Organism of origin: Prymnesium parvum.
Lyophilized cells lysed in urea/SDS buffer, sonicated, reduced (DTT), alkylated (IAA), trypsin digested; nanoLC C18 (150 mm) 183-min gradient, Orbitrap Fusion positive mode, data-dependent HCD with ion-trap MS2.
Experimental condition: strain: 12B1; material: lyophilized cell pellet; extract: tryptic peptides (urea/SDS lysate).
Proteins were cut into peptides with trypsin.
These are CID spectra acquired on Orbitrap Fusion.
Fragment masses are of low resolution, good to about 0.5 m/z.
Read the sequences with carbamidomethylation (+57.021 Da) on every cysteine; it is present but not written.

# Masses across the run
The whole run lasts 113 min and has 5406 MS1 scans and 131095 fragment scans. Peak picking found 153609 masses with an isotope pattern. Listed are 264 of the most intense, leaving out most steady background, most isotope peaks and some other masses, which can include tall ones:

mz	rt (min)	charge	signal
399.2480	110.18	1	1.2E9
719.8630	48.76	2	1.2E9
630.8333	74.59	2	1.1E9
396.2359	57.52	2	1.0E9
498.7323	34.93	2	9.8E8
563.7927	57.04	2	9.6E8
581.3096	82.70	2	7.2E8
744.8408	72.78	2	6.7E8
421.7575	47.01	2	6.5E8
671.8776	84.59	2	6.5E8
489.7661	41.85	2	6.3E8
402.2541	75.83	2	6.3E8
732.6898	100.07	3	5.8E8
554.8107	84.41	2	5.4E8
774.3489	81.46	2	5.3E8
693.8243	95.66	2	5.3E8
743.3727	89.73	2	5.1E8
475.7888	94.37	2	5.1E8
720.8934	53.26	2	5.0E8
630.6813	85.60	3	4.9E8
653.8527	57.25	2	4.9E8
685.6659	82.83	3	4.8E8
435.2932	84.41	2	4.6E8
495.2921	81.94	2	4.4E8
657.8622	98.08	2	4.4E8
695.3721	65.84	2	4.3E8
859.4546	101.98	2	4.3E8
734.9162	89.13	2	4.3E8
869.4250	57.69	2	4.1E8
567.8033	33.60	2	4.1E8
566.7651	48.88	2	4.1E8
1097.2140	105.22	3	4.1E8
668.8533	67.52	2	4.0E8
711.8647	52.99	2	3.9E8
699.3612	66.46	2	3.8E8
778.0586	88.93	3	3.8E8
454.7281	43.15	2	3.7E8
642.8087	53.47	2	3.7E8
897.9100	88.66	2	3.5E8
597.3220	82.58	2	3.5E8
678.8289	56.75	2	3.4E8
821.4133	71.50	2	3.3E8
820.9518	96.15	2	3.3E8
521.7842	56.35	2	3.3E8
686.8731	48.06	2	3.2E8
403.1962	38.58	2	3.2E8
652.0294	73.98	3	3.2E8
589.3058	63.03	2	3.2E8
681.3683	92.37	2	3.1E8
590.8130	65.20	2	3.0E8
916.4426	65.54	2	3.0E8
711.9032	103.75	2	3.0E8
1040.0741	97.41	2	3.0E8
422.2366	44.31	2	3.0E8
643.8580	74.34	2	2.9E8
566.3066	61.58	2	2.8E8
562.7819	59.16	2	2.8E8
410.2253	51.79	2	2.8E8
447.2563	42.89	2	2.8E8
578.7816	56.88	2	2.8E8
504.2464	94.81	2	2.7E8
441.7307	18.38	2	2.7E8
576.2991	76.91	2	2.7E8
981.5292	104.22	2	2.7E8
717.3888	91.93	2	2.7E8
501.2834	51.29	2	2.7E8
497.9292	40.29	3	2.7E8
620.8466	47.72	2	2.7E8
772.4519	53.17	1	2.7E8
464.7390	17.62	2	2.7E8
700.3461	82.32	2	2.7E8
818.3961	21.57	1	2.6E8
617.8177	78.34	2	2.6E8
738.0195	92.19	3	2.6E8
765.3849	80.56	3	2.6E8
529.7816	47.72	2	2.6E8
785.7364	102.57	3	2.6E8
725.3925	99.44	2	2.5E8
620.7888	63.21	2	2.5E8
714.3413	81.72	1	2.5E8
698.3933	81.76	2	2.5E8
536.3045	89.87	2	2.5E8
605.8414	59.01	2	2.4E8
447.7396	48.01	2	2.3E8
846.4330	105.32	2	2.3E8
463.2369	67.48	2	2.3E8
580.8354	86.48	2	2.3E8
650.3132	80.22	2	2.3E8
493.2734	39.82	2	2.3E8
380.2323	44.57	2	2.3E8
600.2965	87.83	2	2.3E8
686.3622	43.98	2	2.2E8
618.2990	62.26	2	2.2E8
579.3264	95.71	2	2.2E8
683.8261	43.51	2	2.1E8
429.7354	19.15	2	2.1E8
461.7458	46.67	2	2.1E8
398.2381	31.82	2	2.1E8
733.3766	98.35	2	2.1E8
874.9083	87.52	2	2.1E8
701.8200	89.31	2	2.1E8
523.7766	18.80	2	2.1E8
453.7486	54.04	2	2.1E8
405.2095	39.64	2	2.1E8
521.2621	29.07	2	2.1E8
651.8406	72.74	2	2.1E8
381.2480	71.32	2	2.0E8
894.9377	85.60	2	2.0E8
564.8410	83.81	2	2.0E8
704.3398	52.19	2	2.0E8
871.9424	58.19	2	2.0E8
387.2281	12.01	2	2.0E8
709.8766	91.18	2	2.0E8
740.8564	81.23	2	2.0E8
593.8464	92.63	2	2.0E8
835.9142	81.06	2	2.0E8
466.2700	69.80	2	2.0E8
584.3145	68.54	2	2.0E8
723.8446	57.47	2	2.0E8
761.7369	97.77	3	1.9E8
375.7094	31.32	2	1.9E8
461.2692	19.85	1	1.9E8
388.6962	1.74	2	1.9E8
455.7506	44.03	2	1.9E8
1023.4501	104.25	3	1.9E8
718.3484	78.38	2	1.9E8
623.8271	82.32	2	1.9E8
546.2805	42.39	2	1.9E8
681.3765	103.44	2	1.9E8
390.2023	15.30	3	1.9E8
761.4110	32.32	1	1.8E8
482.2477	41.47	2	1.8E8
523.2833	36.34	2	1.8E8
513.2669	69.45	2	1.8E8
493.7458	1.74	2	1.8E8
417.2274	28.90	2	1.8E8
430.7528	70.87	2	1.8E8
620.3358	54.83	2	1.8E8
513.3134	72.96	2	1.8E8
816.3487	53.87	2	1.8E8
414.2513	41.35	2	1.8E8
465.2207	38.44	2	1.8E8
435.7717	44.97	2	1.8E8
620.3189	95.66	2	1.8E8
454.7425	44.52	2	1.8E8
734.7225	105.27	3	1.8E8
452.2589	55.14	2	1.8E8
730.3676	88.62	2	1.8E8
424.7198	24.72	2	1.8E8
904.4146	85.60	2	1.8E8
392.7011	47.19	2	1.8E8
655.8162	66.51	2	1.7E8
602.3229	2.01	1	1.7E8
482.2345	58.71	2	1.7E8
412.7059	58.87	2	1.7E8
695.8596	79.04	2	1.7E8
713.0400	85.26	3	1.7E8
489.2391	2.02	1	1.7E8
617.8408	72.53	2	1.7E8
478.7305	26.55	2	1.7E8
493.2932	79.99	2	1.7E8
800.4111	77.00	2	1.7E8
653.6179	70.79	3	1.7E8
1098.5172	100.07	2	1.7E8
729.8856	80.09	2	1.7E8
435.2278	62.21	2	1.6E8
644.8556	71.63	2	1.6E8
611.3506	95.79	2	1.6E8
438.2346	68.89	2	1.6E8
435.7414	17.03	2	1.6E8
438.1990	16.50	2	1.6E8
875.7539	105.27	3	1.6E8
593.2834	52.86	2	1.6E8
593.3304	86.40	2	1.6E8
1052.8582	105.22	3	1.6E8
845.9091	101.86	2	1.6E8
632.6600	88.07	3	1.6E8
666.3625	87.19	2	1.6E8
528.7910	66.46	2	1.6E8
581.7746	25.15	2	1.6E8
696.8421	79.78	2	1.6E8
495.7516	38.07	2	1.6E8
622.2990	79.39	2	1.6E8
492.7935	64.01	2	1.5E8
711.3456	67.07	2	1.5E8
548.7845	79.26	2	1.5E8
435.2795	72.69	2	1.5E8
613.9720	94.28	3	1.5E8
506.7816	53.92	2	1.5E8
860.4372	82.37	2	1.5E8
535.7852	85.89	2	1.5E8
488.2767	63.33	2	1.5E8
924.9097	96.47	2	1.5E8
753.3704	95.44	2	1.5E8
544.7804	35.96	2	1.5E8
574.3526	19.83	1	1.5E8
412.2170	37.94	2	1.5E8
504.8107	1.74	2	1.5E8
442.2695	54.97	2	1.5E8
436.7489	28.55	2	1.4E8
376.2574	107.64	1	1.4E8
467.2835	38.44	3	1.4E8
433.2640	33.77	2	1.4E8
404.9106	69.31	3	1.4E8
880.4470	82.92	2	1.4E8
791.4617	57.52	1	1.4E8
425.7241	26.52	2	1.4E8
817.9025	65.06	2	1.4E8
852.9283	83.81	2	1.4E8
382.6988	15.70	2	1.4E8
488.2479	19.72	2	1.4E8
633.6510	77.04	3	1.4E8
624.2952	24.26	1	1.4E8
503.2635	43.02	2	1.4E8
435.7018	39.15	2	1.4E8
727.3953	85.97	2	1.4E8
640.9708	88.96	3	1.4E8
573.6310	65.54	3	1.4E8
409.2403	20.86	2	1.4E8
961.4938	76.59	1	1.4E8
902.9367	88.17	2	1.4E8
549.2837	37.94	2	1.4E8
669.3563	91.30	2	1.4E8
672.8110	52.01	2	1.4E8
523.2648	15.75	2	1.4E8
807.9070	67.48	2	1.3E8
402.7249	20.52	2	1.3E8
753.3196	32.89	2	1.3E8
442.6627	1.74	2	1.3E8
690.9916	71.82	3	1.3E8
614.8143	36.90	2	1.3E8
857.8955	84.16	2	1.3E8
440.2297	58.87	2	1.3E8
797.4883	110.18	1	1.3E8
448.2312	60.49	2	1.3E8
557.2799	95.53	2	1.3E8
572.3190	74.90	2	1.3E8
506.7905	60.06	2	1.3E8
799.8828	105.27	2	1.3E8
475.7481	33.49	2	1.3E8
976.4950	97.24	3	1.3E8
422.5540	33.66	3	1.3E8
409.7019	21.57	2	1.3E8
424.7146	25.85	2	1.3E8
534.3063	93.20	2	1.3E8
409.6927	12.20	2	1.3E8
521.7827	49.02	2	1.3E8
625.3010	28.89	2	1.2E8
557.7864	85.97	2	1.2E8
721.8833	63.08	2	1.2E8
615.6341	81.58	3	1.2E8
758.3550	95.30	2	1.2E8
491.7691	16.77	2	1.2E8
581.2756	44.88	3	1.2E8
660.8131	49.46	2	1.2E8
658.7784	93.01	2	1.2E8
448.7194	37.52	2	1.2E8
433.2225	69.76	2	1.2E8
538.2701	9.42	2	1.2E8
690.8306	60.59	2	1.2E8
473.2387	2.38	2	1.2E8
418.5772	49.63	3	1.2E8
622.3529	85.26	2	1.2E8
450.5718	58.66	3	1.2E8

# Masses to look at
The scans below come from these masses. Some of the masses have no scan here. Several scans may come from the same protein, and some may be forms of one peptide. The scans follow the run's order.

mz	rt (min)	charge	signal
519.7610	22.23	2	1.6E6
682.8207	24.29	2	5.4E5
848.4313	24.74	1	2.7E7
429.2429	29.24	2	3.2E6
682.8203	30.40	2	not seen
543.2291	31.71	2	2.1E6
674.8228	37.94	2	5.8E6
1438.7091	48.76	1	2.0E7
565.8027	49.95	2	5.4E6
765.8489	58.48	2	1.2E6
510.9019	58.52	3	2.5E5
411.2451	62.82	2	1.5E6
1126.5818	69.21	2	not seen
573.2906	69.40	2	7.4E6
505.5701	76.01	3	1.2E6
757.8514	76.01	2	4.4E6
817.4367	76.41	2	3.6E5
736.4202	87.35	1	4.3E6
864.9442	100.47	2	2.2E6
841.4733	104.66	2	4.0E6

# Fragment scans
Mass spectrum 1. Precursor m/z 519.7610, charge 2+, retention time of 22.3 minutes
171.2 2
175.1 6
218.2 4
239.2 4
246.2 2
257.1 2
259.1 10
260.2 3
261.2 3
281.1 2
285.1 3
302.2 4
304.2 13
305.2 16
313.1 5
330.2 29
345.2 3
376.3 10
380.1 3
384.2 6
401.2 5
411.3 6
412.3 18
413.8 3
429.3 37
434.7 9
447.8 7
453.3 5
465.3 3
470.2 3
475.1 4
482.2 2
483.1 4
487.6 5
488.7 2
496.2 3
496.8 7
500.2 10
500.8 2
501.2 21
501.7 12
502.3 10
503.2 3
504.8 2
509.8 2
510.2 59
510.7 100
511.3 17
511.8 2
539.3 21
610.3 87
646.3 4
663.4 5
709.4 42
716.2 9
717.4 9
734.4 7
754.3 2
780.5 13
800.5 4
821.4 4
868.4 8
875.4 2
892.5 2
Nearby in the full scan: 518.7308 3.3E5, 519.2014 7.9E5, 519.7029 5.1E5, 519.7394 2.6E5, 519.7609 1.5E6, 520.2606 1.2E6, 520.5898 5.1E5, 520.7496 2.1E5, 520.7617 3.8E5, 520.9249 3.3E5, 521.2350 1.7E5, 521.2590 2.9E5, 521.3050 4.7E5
Assignment: SGNAVAYASAK, 99%
Peak identities:
218.2 y2
305.2 y3
376.3 y4
539.3 y5
610.3 y6
709.4 y7
780.5 y8
447.8 y9++
259.1 b3
330.2 b4
429.3 b5
500.2 b6
663.4 b7
734.4 b8
821.4 b9
892.5 b10
313.1 b4-NH3
411.3 b5-H2O
412.3 b5-NH3
482.2 b6-H2O
483.1 b6-NH3
646.3 b7-NH3
717.4 b8-NH3
875.4 b10-NH3
302.2 a4
401.2 a5
510.7 p-H2O++

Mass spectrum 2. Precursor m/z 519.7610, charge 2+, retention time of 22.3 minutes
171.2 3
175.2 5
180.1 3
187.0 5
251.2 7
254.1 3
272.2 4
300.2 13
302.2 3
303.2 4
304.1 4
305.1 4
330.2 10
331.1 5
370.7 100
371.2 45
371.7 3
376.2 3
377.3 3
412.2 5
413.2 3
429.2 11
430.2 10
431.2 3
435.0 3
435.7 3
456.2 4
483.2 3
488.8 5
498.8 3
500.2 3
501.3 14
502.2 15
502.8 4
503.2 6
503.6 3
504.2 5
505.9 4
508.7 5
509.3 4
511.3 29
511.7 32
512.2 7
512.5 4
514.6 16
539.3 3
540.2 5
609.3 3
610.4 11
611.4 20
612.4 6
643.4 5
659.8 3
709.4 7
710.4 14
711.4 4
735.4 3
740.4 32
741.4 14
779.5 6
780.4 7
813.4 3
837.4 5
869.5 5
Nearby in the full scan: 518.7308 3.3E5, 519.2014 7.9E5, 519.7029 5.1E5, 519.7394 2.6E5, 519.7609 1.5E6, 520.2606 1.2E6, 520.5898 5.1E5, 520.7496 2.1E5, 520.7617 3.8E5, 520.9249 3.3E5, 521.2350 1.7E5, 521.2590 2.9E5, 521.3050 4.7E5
The same precursor as scan 1 and at about the same time. The peaks in common include that scan's b4, b5, b6, y4, y5, y6, y7 and y8.
Assignment: SGNAVAYASAK, 90%
Peak identities:
376.2 y4
539.3 y5
610.4 y6
709.4 y7
780.4 y8
330.2 b4
429.2 b5
500.2 b6
412.2 b5-NH3
483.2 b6-NH3
302.2 a4
511.7 p-NH3++

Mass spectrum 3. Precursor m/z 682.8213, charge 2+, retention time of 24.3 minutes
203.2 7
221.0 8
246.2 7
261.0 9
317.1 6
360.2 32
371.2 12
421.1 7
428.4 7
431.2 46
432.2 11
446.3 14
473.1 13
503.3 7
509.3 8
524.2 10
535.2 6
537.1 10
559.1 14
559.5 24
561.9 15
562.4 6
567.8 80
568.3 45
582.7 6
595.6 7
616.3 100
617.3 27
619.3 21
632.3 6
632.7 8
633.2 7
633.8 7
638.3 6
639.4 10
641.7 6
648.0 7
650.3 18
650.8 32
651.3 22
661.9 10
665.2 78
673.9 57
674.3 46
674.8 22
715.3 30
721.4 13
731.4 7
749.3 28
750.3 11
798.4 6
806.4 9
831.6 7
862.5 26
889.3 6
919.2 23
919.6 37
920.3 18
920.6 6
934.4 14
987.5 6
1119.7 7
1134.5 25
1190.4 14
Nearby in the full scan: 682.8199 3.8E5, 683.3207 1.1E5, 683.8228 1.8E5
Assignment: MVSQGM[Oxidation]VGQANAR, 99%
Peak identities:
246.2 y2
360.2 y3
431.2 y4
559.5 y5
616.3 y6
715.3 y7
862.5 y8
919.6 y9
524.2 y10++
1134.5 y11
567.8 y11++
446.3 b4
503.3 b5
650.3 b6
749.3 b7
806.4 b8
934.4 b9
1119.7 b11
1190.4 b12
428.4 b4-H2O
632.3 b6-H2O
633.2 b6-NH3
731.4 b7-H2O
987.5 b10-H2O
203.2 a2
673.9 p-H2O++
432.2 y4 iso1
617.3 y6 iso1
750.3 b7 iso1

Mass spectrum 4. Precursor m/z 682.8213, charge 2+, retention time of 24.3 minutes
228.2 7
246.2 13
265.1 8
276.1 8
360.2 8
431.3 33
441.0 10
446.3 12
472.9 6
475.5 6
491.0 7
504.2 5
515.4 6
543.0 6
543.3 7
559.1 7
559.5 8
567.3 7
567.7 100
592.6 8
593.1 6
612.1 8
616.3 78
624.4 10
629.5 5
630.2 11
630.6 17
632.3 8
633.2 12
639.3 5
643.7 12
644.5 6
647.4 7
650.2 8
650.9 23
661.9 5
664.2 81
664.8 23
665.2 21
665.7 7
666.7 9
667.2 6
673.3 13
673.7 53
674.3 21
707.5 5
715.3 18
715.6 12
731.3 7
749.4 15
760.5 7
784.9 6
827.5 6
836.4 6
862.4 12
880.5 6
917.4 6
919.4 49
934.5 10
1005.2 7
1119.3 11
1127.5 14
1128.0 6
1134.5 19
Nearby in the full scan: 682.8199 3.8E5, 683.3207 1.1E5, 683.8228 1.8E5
The same precursor as scan 3 and at about the same time. The peaks in common include that scan's y3, y4, y6, y7, y8, y9, y11 and y11++.
Assignment: MVSQGM[Oxidation]VGQANAR, 99%
Peak identities:
246.2 y2
360.2 y3
431.3 y4
616.3 y6
715.3 y7
862.4 y8
919.4 y9
1134.5 y11
567.7 y11++
446.3 b4
650.2 b6
749.4 b7
934.5 b9
228.2 y2-H2O
632.3 b6-H2O
633.2 b6-NH3
731.3 b7-H2O
917.4 b9-NH3
673.7 p-H2O++

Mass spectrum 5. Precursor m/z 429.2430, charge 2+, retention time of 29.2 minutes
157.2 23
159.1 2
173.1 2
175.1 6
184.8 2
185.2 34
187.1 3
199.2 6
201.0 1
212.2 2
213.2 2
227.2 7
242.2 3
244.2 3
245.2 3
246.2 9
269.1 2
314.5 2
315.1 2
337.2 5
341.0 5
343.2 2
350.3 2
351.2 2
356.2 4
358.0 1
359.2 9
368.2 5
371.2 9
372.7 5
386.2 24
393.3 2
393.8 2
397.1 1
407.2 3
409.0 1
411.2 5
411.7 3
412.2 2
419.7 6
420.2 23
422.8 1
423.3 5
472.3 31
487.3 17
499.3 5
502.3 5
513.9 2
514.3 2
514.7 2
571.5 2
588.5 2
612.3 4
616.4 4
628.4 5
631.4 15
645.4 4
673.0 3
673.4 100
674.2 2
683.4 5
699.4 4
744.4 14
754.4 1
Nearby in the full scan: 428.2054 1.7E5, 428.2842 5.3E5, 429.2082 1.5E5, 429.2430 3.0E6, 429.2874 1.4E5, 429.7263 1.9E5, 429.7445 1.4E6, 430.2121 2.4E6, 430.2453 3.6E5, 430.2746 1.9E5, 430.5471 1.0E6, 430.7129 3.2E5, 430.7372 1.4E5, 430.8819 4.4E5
Assignment: LAGEQLAR, 99%
Peak identities:
175.1 y1
246.2 y2
359.2 y3
487.3 y4
244.2 y4++
616.4 y5
673.4 y6
337.2 y6++
744.4 y7
185.2 b2
242.2 b3
371.2 b4
499.3 b5
612.3 b6
683.4 b7
157.2 a2 or y1-H2O
420.2 p-H2O++
674.2 y6 iso1

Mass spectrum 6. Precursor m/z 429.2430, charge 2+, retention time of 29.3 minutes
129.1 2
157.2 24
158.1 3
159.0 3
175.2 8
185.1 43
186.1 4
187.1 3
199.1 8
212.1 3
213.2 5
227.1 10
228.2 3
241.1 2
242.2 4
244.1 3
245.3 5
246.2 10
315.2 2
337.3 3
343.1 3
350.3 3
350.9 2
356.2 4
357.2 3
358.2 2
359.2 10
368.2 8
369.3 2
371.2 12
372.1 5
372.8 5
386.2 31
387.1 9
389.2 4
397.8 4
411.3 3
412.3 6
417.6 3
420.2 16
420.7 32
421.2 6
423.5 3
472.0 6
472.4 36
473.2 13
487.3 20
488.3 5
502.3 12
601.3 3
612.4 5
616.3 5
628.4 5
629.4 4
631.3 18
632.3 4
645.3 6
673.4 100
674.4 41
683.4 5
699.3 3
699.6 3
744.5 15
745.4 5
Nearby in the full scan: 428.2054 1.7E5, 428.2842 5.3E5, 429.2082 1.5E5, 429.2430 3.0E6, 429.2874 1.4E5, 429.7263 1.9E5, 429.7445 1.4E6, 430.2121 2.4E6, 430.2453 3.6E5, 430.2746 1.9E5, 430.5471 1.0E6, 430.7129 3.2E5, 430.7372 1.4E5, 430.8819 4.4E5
Same precursor as scan 5 and at about the same time. Shared peaks include that scan's b7, y1, y2, y3, y4, y5, y6 and y7.
Assignment: LAGEQLAR, 99%
Peak identities:
175.2 y1
246.2 y2
359.2 y3
487.3 y4
616.3 y5
673.4 y6
744.5 y7
185.1 b2
242.2 b3
371.2 b4
612.4 b6
683.4 b7
157.2 a2 or y1-H2O
420.7 p-H2O++
488.3 y4 iso1
674.4 y6 iso1
745.4 y7 iso1

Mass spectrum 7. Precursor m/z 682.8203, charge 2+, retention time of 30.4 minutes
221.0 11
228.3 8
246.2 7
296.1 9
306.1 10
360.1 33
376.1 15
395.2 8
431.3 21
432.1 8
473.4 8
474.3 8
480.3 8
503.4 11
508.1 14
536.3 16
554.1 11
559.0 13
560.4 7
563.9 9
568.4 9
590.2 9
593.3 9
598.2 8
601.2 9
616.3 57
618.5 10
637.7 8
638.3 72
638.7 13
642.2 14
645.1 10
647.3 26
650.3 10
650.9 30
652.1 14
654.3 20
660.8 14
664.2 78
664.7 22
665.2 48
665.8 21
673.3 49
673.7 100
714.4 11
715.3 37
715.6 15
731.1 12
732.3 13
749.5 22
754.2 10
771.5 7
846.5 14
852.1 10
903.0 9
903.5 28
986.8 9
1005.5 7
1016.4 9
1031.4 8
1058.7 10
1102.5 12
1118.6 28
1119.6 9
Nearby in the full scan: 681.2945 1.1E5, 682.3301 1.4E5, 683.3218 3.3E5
Same precursor as scan 3, but 6 min later. A modification may sit on another residue here, which would move the fragments between the two sites. Recurring here: scan 3's b6, b7, y2, y3, y4, y6 and y7.
Assignment: M[Oxidation]VSQGMVGQANAR, 99%
Peak identities:
246.2 y2
360.1 y3
431.3 y4
616.3 y6
715.3 y7
846.5 y8
903.5 y9
1031.4 y10
1118.6 y11
650.3 b6
749.5 b7
1005.5 b10
228.3 y2-H2O
732.3 b7-NH3
1102.5 b11-NH3
673.7 p-H2O++

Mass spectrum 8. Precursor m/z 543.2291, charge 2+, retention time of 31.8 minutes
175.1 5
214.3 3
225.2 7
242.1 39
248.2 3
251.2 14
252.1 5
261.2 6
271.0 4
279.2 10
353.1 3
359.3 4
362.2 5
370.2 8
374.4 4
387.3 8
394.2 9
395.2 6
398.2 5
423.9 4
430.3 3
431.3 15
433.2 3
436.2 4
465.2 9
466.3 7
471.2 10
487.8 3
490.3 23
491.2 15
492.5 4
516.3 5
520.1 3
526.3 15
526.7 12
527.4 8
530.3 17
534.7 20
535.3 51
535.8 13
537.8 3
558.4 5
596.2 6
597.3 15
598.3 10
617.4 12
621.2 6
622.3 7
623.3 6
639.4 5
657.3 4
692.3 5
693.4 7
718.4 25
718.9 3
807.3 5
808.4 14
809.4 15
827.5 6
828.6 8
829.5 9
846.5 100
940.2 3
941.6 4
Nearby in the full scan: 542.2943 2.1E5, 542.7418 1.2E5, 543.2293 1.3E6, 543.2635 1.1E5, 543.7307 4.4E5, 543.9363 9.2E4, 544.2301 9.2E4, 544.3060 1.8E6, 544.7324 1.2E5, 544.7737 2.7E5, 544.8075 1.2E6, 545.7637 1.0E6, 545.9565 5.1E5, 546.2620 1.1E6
Assignment: DYDAMGANTK, 90%
Peak identities:
248.2 y2
362.2 y3
433.2 y4
490.3 y5
621.2 y6
692.3 y7
807.3 y8
279.2 b2
394.2 b3
465.2 b4
596.2 b5
261.2 b2-H2O
251.2 a2

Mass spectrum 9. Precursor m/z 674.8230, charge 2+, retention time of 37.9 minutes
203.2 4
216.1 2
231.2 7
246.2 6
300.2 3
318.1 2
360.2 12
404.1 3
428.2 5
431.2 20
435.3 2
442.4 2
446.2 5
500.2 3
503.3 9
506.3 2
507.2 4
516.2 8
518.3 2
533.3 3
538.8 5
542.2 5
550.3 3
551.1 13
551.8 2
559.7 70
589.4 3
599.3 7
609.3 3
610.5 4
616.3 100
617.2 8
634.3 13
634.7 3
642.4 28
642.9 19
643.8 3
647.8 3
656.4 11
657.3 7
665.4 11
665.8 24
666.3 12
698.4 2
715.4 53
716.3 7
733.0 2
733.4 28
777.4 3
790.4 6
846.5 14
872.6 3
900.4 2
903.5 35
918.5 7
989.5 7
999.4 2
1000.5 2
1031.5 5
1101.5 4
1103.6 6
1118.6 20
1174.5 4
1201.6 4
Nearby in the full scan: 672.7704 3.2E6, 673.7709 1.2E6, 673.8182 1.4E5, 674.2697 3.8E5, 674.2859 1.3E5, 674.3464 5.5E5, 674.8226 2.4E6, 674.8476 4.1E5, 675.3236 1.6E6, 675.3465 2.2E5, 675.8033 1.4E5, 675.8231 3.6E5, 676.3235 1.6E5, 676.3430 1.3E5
Compared with scan 7, this peptide measures about 15.99 Da lighter. Shared peaks include scan 7's y3, y4, y6, y7, y8, y9, y10 and y11. Moved by the same mass: scan 7's b6 to 634.3, b7 to 733.4, b10 to 989.5.
Assignment: MVSQGMVGQANAR, 99%
Peak identities:
246.2 y2
360.2 y3
431.2 y4
616.3 y6
715.4 y7
846.5 y8
903.5 y9
1031.5 y10
516.2 y10++
1118.6 y11
559.7 y11++
609.3 y12++
231.2 b2
446.2 b4
503.3 b5
634.3 b6
733.4 b7
790.4 b8
918.5 b9
989.5 b10
1103.6 b11
1174.5 b12
599.3 y6-NH3
698.4 y7-NH3
1101.5 y11-NH3
300.2 b3-H2O
428.2 b4-H2O
900.4 b9-H2O
203.2 a2
665.8 p-H2O++

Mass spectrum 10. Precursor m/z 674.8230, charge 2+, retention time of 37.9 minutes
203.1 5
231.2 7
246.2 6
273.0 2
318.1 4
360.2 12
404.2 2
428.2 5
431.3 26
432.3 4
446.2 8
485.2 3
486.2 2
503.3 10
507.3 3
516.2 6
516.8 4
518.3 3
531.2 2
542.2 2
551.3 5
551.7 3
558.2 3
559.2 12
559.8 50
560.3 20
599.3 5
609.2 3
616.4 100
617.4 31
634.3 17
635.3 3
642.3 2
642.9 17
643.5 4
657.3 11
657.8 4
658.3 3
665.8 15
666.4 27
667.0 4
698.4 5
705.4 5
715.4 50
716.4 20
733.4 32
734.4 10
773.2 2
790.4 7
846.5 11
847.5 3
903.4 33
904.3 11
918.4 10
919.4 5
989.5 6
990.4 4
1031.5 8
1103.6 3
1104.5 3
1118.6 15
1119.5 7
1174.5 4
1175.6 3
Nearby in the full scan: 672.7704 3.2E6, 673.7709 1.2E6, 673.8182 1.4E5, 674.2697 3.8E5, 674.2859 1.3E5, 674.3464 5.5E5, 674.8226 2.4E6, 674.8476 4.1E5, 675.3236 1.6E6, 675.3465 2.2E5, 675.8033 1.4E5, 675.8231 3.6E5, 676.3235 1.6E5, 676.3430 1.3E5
The same precursor as scan 9 and at about the same time. Recurring here: that scan's y4, y6, y7, y8, y9, y10, y11 and y11++.
Assignment: MVSQGMVGQANAR, 99%
Peak identities:
246.2 y2
360.2 y3
431.3 y4
559.2 y5
616.4 y6
715.4 y7
846.5 y8
903.4 y9
1031.5 y10
1118.6 y11
559.8 y11++
231.2 b2
318.1 b3
446.2 b4
503.3 b5
634.3 b6
733.4 b7
790.4 b8
918.4 b9
989.5 b10
1103.6 b11
1174.5 b12
542.2 y5-NH3
599.3 y6-NH3
698.4 y7-NH3
428.2 b4-H2O
485.2 b5-H2O
203.1 a2
705.4 a7
665.8 p-H2O++
432.3 y4 iso1
617.4 y6 iso1
635.3 b6 iso1
734.4 b7 iso1
847.5 y8 iso1
904.3 y9 iso1
919.4 b9 iso1
990.4 b10 iso1
1119.5 y11 iso1
1175.6 b12 iso1

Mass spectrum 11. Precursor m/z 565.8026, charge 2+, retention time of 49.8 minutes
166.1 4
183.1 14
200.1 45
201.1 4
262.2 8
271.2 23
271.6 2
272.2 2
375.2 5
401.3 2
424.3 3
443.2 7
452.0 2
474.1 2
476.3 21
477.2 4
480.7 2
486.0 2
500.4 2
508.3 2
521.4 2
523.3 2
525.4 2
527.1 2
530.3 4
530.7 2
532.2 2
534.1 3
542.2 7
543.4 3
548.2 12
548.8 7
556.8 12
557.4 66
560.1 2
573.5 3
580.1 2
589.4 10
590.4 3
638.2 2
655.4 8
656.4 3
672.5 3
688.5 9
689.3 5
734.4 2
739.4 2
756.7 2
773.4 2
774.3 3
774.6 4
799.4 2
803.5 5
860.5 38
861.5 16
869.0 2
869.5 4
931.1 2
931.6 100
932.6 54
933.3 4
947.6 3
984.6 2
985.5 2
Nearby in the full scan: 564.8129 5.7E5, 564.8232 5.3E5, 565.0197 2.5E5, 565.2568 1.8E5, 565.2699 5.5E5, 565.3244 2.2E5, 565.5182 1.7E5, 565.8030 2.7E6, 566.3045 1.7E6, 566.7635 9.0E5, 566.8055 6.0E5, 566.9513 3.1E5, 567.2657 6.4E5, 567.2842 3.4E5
Assignment: AQAGDVITIDK, 99%
Peak identities:
262.2 y2
375.2 y3
476.3 y4
589.4 y5
688.5 y6
803.5 y7
860.5 y8
931.6 y9
530.3 y10++
200.1 b2
271.2 b3
443.2 b5
542.2 b6
655.4 b7
869.5 b9
984.6 b10
183.1 b2-NH3
739.4 b8-NH3
556.8 p-H2O++
477.2 y4 iso1
543.4 b6 iso1
590.4 y5 iso1
656.4 b7 iso1
689.3 y6 iso1
861.5 y8 iso1
932.6 y9 iso1

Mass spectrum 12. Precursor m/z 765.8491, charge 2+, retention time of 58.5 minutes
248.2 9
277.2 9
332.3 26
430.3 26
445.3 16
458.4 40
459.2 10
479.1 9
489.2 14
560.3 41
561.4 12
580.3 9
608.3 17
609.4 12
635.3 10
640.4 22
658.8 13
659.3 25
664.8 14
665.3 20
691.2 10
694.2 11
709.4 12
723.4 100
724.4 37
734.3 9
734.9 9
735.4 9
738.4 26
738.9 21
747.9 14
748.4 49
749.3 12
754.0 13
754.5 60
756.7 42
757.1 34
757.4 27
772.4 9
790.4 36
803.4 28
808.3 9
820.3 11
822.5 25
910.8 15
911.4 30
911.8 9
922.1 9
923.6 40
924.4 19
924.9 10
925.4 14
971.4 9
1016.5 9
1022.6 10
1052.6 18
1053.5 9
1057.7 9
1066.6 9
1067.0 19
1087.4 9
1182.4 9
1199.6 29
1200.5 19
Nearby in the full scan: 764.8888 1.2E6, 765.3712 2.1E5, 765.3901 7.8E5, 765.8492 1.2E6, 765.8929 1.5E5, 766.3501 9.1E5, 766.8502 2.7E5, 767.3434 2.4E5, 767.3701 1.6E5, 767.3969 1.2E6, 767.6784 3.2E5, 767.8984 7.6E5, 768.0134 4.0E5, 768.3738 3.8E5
Assignment: TTEM[Oxidation]ETVYDLGQK, 99%
Peak identities:
445.3 y4
560.3 y5
723.4 y6
822.5 y7
923.6 y8
1052.6 y9
479.1 b4
608.3 b5
709.4 b6
808.3 b7
971.4 b8
691.2 b6-H2O
790.4 b7-H2O
580.3 a5
332.3 y3 or b3
1199.6 y10 or b10
756.7 p-H2O++
561.4 y5 iso1
724.4 y6 iso1
924.4 y8 iso1
1053.5 y9 iso1

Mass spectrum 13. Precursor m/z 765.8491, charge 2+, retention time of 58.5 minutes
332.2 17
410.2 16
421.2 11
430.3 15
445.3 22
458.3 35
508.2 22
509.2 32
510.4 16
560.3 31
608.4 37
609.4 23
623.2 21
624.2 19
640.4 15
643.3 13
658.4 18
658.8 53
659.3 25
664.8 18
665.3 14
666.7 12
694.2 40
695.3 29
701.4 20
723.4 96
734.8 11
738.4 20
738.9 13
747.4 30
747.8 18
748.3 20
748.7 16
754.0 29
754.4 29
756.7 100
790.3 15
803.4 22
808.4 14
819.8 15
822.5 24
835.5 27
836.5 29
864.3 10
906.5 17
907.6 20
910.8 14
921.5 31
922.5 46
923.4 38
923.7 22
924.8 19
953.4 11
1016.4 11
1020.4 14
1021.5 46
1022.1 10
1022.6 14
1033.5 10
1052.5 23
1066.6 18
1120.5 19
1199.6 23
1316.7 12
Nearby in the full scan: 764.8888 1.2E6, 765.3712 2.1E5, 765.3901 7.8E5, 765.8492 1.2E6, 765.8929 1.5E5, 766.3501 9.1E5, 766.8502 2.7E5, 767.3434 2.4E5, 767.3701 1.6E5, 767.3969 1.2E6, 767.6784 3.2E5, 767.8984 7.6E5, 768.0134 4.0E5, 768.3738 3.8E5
Same precursor as scan 12 and at about the same time. Shared peaks include scan 12's b5, b7, y4, y5, y6, y7 and y9.
Assignment: TTEM[Oxidation]ETVYDLGQK, 99%
Peak identities:
445.3 y4
560.3 y5
723.4 y6
822.5 y7
1052.5 y9
664.8 y11++
608.4 b5
808.4 b7
790.3 b7-H2O
953.4 b8-H2O
332.2 b3 or y3
1199.6 y10 or b10
756.7 p-H2O++

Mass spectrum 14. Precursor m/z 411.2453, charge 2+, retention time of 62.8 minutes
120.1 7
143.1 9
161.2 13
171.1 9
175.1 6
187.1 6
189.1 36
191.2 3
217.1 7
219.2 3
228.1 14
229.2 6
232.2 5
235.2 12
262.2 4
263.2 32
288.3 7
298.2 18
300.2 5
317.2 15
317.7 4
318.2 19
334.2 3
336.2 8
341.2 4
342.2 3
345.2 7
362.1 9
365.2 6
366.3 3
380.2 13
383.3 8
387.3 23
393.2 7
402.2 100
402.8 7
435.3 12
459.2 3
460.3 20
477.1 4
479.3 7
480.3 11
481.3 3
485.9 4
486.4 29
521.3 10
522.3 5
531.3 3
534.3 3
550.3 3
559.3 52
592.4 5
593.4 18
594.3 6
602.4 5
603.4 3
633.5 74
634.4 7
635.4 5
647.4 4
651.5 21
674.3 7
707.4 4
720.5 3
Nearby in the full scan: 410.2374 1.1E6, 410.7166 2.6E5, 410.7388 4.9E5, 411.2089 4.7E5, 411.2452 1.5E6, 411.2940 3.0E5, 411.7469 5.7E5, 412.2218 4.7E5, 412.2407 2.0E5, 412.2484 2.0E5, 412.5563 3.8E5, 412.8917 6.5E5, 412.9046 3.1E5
Assignment: TSFVVLR, 99%
Peak identities:
175.1 y1
288.3 y2
387.3 y3
486.4 y4
633.5 y5
317.2 y5++
720.5 y6
189.1 b2
336.2 b3
435.3 b4
534.3 b5
647.4 b6
171.1 b2-H2O
318.2 b3-H2O
161.2 a2
402.2 p-H2O++
120.1 immonium F
634.4 y5 iso1

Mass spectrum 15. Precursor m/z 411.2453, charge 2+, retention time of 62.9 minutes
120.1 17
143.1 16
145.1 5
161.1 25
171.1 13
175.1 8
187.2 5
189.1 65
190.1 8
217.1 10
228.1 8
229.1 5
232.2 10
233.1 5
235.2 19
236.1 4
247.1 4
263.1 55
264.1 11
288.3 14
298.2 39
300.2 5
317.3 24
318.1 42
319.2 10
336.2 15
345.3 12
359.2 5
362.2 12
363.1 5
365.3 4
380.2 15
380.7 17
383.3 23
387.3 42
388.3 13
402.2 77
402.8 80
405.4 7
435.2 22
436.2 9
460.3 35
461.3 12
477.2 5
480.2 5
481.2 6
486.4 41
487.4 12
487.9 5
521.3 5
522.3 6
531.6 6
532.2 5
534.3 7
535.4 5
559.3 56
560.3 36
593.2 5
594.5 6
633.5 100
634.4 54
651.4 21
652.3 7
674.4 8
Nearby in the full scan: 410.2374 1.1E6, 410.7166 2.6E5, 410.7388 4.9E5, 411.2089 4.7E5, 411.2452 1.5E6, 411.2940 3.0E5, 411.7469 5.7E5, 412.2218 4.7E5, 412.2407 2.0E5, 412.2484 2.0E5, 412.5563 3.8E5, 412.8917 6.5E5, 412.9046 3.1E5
Same precursor as scan 14 and at about the same time. Shared peaks include that scan's b4, b5, y1, y2, y3, y4, y5 and y5++.
Assignment: TSFVVLR, 99%
Peak identities:
175.1 y1
288.3 y2
387.3 y3
486.4 y4
633.5 y5
317.3 y5++
189.1 b2
336.2 b3
435.2 b4
534.3 b5
171.1 b2-H2O
318.1 b3-H2O
161.1 a2
402.2 p-H2O++
120.1 immonium F
388.3 y3 iso1
436.2 b4 iso1
487.4 y4 iso1
634.4 y5 iso1

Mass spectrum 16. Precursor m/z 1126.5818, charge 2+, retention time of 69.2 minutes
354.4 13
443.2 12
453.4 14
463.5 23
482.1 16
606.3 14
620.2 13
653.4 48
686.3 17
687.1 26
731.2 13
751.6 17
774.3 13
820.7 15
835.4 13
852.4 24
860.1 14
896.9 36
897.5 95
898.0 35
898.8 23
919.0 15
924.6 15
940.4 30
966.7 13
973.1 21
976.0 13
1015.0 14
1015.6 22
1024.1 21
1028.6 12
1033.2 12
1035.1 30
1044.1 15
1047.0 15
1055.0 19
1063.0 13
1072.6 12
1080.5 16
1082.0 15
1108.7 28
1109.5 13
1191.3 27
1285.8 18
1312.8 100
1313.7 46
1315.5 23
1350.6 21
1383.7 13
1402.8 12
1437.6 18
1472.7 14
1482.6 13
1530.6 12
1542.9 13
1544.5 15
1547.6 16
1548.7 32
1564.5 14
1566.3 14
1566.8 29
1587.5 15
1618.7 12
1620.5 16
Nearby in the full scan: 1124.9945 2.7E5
Assignment: TNEDPGVQVPTVAYQPGKPVR, 60%
Peak identities:
653.4 y6
1015.6 y9
1312.8 y12
896.9 y17++
940.4 b9
443.2 b4-NH3
1313.7 y12 iso1

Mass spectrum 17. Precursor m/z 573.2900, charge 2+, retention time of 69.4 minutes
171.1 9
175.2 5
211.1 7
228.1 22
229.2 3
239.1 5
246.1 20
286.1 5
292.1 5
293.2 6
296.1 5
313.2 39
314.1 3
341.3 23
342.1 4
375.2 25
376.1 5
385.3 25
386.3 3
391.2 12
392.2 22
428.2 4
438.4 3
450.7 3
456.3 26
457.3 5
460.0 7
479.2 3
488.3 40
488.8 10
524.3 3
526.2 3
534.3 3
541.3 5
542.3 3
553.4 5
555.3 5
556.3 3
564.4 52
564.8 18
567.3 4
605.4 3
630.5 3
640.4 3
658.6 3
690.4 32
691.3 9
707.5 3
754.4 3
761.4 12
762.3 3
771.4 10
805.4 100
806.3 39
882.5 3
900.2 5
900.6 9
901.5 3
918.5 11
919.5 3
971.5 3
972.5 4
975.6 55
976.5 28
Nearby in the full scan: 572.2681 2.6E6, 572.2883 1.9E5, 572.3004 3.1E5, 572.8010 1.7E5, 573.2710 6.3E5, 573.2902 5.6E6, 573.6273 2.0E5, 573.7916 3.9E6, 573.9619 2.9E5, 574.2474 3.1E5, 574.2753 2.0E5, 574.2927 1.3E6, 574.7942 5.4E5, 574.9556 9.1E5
Assignment: GLGLDDSLEAR, 99%
Peak identities:
175.2 y1
246.1 y2
375.2 y3
488.3 y4
690.4 y6
805.4 y7
918.5 y8
975.6 y9
171.1 b2
228.1 b3
341.3 b4
456.3 b5
771.4 b8
900.6 b9
971.5 b10
640.4 b7-H2O
882.5 b9-H2O
313.2 a4
564.4 p-H2O++
376.1 y3 iso1
457.3 b5 iso1
691.3 y6 iso1
806.3 y7 iso1
919.5 y8 iso1
976.5 y9 iso1

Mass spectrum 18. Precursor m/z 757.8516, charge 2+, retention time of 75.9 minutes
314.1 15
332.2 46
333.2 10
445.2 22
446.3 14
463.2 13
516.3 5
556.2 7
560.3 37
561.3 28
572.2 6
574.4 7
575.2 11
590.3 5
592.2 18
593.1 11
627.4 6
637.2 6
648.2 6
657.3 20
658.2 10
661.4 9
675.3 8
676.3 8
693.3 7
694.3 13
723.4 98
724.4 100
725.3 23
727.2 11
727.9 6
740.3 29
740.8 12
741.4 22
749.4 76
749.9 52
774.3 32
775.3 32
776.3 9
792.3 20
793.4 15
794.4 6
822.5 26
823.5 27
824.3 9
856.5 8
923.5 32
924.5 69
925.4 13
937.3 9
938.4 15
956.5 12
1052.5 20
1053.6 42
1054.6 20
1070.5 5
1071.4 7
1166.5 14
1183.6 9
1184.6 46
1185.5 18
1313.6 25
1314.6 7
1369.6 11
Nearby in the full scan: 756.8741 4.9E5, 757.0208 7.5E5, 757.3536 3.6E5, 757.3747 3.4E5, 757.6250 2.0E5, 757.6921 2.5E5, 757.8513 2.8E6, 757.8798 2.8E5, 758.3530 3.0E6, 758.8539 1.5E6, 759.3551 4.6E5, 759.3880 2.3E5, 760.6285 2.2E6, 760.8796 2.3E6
Relative to scan 12, this peptide measures about 16.00 Da lighter. Shared peaks include scan 12's y5, y6, y7, y8 and y9. Shifted by that mass: that scan's b4 to 463.2, b5 to 592.2, b6 to 693.3, b7 to 792.3.
Assignment: TTEMETVYDLGQK, 99%
Peak identities:
560.3 y5
723.4 y6
822.5 y7
923.5 y8
1052.5 y9
1183.6 y10
463.2 b4
592.2 b5
693.3 b6
792.3 b7
1070.5 b9
574.4 b5-H2O
575.2 b5-NH3
675.3 b6-H2O
774.3 b7-H2O
937.3 b8-H2O
314.1 b3-H2O or y3-H2O
332.2 y3 or b3
445.2 b4-H2O or y4
1166.5 y10-NH3 or b10-NH3

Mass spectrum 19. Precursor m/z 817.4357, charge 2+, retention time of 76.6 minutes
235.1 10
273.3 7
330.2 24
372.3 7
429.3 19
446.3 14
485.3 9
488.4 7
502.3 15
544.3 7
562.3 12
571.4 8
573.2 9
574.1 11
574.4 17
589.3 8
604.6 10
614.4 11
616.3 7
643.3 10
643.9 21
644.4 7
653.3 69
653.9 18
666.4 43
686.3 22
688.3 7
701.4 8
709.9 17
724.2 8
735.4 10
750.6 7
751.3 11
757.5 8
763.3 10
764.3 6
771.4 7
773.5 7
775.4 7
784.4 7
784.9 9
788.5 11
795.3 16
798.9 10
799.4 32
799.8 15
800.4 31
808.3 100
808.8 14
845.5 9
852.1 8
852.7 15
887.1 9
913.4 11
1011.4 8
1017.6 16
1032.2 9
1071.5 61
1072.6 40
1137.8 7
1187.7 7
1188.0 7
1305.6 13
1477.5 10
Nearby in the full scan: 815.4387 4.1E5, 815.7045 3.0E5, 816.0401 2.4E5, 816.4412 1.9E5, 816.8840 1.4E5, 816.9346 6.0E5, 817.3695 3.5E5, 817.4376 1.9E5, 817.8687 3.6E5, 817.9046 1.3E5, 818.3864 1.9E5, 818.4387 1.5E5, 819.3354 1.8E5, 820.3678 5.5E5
Assignment: LTIPHPADNLDTGIR as its M+1 isotope, 99%
Peak identities:
446.3 y4
788.5 y7
1071.5 y10
1305.6 y12
653.3 y12++
709.9 y13++
562.3 b5
845.5 b8
1187.7 b11
429.3 y4-NH3
771.4 y7-NH3
808.3 p-H2O++

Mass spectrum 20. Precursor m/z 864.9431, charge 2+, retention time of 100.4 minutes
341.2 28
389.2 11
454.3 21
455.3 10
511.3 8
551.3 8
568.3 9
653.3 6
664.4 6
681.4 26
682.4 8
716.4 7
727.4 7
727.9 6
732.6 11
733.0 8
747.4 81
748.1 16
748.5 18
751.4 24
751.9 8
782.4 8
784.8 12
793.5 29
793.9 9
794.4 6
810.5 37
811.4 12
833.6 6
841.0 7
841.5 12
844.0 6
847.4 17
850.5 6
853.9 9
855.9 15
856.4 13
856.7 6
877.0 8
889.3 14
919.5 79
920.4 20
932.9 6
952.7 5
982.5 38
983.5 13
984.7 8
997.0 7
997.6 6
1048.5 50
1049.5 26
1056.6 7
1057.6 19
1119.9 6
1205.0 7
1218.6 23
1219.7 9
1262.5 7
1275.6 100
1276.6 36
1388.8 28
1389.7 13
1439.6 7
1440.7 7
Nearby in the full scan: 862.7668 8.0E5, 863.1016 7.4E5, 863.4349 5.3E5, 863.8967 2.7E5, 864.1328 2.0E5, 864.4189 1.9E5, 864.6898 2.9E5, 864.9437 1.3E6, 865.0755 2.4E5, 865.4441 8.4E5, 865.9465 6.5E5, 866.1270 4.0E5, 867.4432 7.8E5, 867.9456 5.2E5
Assignment: NILIGGLEGDPNFVDR, 99%
Peak identities:
389.2 y3
747.4 y6
919.5 y8
1048.5 y9
1218.6 y11
1275.6 y12
1388.8 y13
751.4 y14++
341.2 b3
454.3 b4
511.3 b5
568.3 b6
681.4 b7
810.5 b8
982.5 b10
1439.6 b14
551.3 b6-NH3
664.4 b7-NH3
793.5 b8-NH3
850.5 b9-NH3
653.3 a7
782.4 a8
855.9 p-H2O++
682.4 b7 iso1
811.4 b8 iso1
920.4 y8 iso1
983.5 b10 iso1
1049.5 y9 iso1
1219.7 y11 iso1
1276.6 y12 iso1
1389.7 y13 iso1
1440.7 b14 iso1

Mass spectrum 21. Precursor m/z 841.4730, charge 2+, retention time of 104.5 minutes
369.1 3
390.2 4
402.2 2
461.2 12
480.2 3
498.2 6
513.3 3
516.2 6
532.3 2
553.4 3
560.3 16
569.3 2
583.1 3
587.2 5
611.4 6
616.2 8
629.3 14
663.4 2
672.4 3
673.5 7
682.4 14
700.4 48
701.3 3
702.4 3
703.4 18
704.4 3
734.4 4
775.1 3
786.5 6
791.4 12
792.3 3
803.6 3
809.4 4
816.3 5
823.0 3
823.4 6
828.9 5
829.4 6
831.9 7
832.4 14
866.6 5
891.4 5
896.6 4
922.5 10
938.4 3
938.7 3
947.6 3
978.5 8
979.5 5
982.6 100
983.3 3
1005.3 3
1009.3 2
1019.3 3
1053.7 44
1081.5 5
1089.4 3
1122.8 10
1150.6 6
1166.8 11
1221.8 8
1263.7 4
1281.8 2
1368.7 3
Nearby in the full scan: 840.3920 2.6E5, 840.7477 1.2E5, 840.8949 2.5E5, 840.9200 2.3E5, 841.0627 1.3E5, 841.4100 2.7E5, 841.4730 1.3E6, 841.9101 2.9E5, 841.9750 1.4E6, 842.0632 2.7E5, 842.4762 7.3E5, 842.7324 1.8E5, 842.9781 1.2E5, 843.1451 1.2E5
Assignment: ALESDLAPVLIVATNR, 99%
Peak identities:
390.2 y3
461.2 y4
560.3 y5
673.5 y6
786.5 y7
982.6 y9
1053.7 y10
1166.8 y11
1281.8 y12
516.2 b5
629.3 b6
700.4 b7
896.6 b9
1122.8 b11
1221.8 b12
498.2 b5-H2O
611.4 b6-H2O
682.4 b7-H2O
672.4 a7
832.4 p-H2O++
701.3 b7 iso1

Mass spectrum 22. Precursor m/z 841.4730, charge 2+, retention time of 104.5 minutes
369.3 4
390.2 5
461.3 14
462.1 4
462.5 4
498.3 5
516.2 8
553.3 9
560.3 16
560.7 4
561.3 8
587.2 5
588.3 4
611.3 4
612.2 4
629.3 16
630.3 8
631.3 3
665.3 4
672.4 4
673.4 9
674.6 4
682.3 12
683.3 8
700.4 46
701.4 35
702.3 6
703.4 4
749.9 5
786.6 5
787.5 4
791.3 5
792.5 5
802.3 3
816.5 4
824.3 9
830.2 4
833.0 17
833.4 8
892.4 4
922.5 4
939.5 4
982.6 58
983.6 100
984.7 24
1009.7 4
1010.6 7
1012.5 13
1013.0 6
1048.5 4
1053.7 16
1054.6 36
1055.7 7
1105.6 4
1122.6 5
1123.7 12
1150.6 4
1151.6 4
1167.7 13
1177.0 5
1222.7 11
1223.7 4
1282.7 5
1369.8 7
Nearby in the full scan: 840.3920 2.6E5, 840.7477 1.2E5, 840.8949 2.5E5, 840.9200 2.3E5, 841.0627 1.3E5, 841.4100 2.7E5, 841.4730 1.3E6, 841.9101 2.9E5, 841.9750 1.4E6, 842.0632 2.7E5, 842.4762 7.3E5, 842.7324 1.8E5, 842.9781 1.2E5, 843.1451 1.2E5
The same precursor as scan 21 and at about the same time. Shared peaks include that scan's b11, y3, y4, y5, y6, y7, y9 and y10.
Assignment: ALESDLAPVLIVATNR, 99%
Peak identities:
390.2 y3
461.3 y4
560.3 y5
673.4 y6
786.6 y7
982.6 y9
1053.7 y10
516.2 b5
629.3 b6
700.4 b7
1009.7 b10
1122.6 b11
498.3 b5-H2O
611.3 b6-H2O
682.3 b7-H2O
672.4 a7
833.4 p-NH3++
462.1 y4 iso1
630.3 b6 iso1
674.6 y6 iso1

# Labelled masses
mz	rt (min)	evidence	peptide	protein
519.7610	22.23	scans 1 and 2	SGNAVAYASAK	NAD-dependent epimerase/dehydratase domain-containing protein (A0AB34KD96)
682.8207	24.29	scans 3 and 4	MVSQGM[Oxidation]VGQANAR	RuvB-like helicase (A0AB34JHG6)
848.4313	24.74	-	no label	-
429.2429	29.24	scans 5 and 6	LAGEQLAR	NAD-dependent epimerase/dehydratase domain-containing protein (A0AB34KD96)
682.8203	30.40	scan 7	M[Oxidation]VSQGMVGQANAR	RuvB-like helicase (A0AB34JHG6)
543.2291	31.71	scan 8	DYDAMGANTK	RuvB-like helicase (A0AB34JHG6)
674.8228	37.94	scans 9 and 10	MVSQGMVGQANAR	RuvB-like helicase (A0AB34JHG6)
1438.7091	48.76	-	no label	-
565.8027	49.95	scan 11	AQAGDVITIDK	RuvB-like helicase (A0AB34JHG6)
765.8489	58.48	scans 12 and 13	TTEM[Oxidation]ETVYDLGQK	RuvB-like helicase (A0AB34JHG6)
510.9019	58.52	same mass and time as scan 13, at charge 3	TTEM[Oxidation]ETVYDLGQK	RuvB-like helicase (A0AB34JHG6)
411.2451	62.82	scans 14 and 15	TSFVVLR	NAD-dependent epimerase/dehydratase domain-containing protein (A0AB34KD96)
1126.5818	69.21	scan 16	TNEDPGVQVPTVAYQPGKPVR (uncertain)	WW domain-containing protein (A0AB34IZC7), if the peptide is right
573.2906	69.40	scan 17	GLGLDDSLEAR	RuvB-like helicase (A0AB34JHG6)
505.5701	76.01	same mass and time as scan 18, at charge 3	TTEMETVYDLGQK	RuvB-like helicase (A0AB34JHG6)
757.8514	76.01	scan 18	TTEMETVYDLGQK	RuvB-like helicase (A0AB34JHG6)
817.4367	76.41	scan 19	LTIPHPADNLDTGIR as its M+1 isotope	WW domain-containing protein (A0AB34IZC7)
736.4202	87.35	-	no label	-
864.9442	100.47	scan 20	NILIGGLEGDPNFVDR	WW domain-containing protein (A0AB34IZC7)
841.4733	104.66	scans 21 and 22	ALESDLAPVLIVATNR	RuvB-like helicase (A0AB34JHG6)

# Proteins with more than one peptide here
- Scans 1, 2, 5, 6, 14 and 15: 3 peptides of NAD-dependent epimerase/dehydratase domain-containing protein (AB1Y20_001717, A0AB34KD96). These scans cover residues 178-196 and 205-211 of its 316 residues.
- Scans 3, 4, 7, 8, 9, 10, 11, 12, 13, 17, 18, 21 and 22: 6 peptides of RuvB-like helicase (AB1Y20_021979, A0AB34JHG6). These scans cover residues 93-116, 230-242, 252-262, 279-288 and 380-395 of its 532 residues.
- Scans 19 and 20: 2 peptides of WW domain-containing protein (AB1Y20_004479, A0AB34IZC7). These scans cover residues 83-97 and 111-126 of its 350 residues. Scan 16 may belong here too.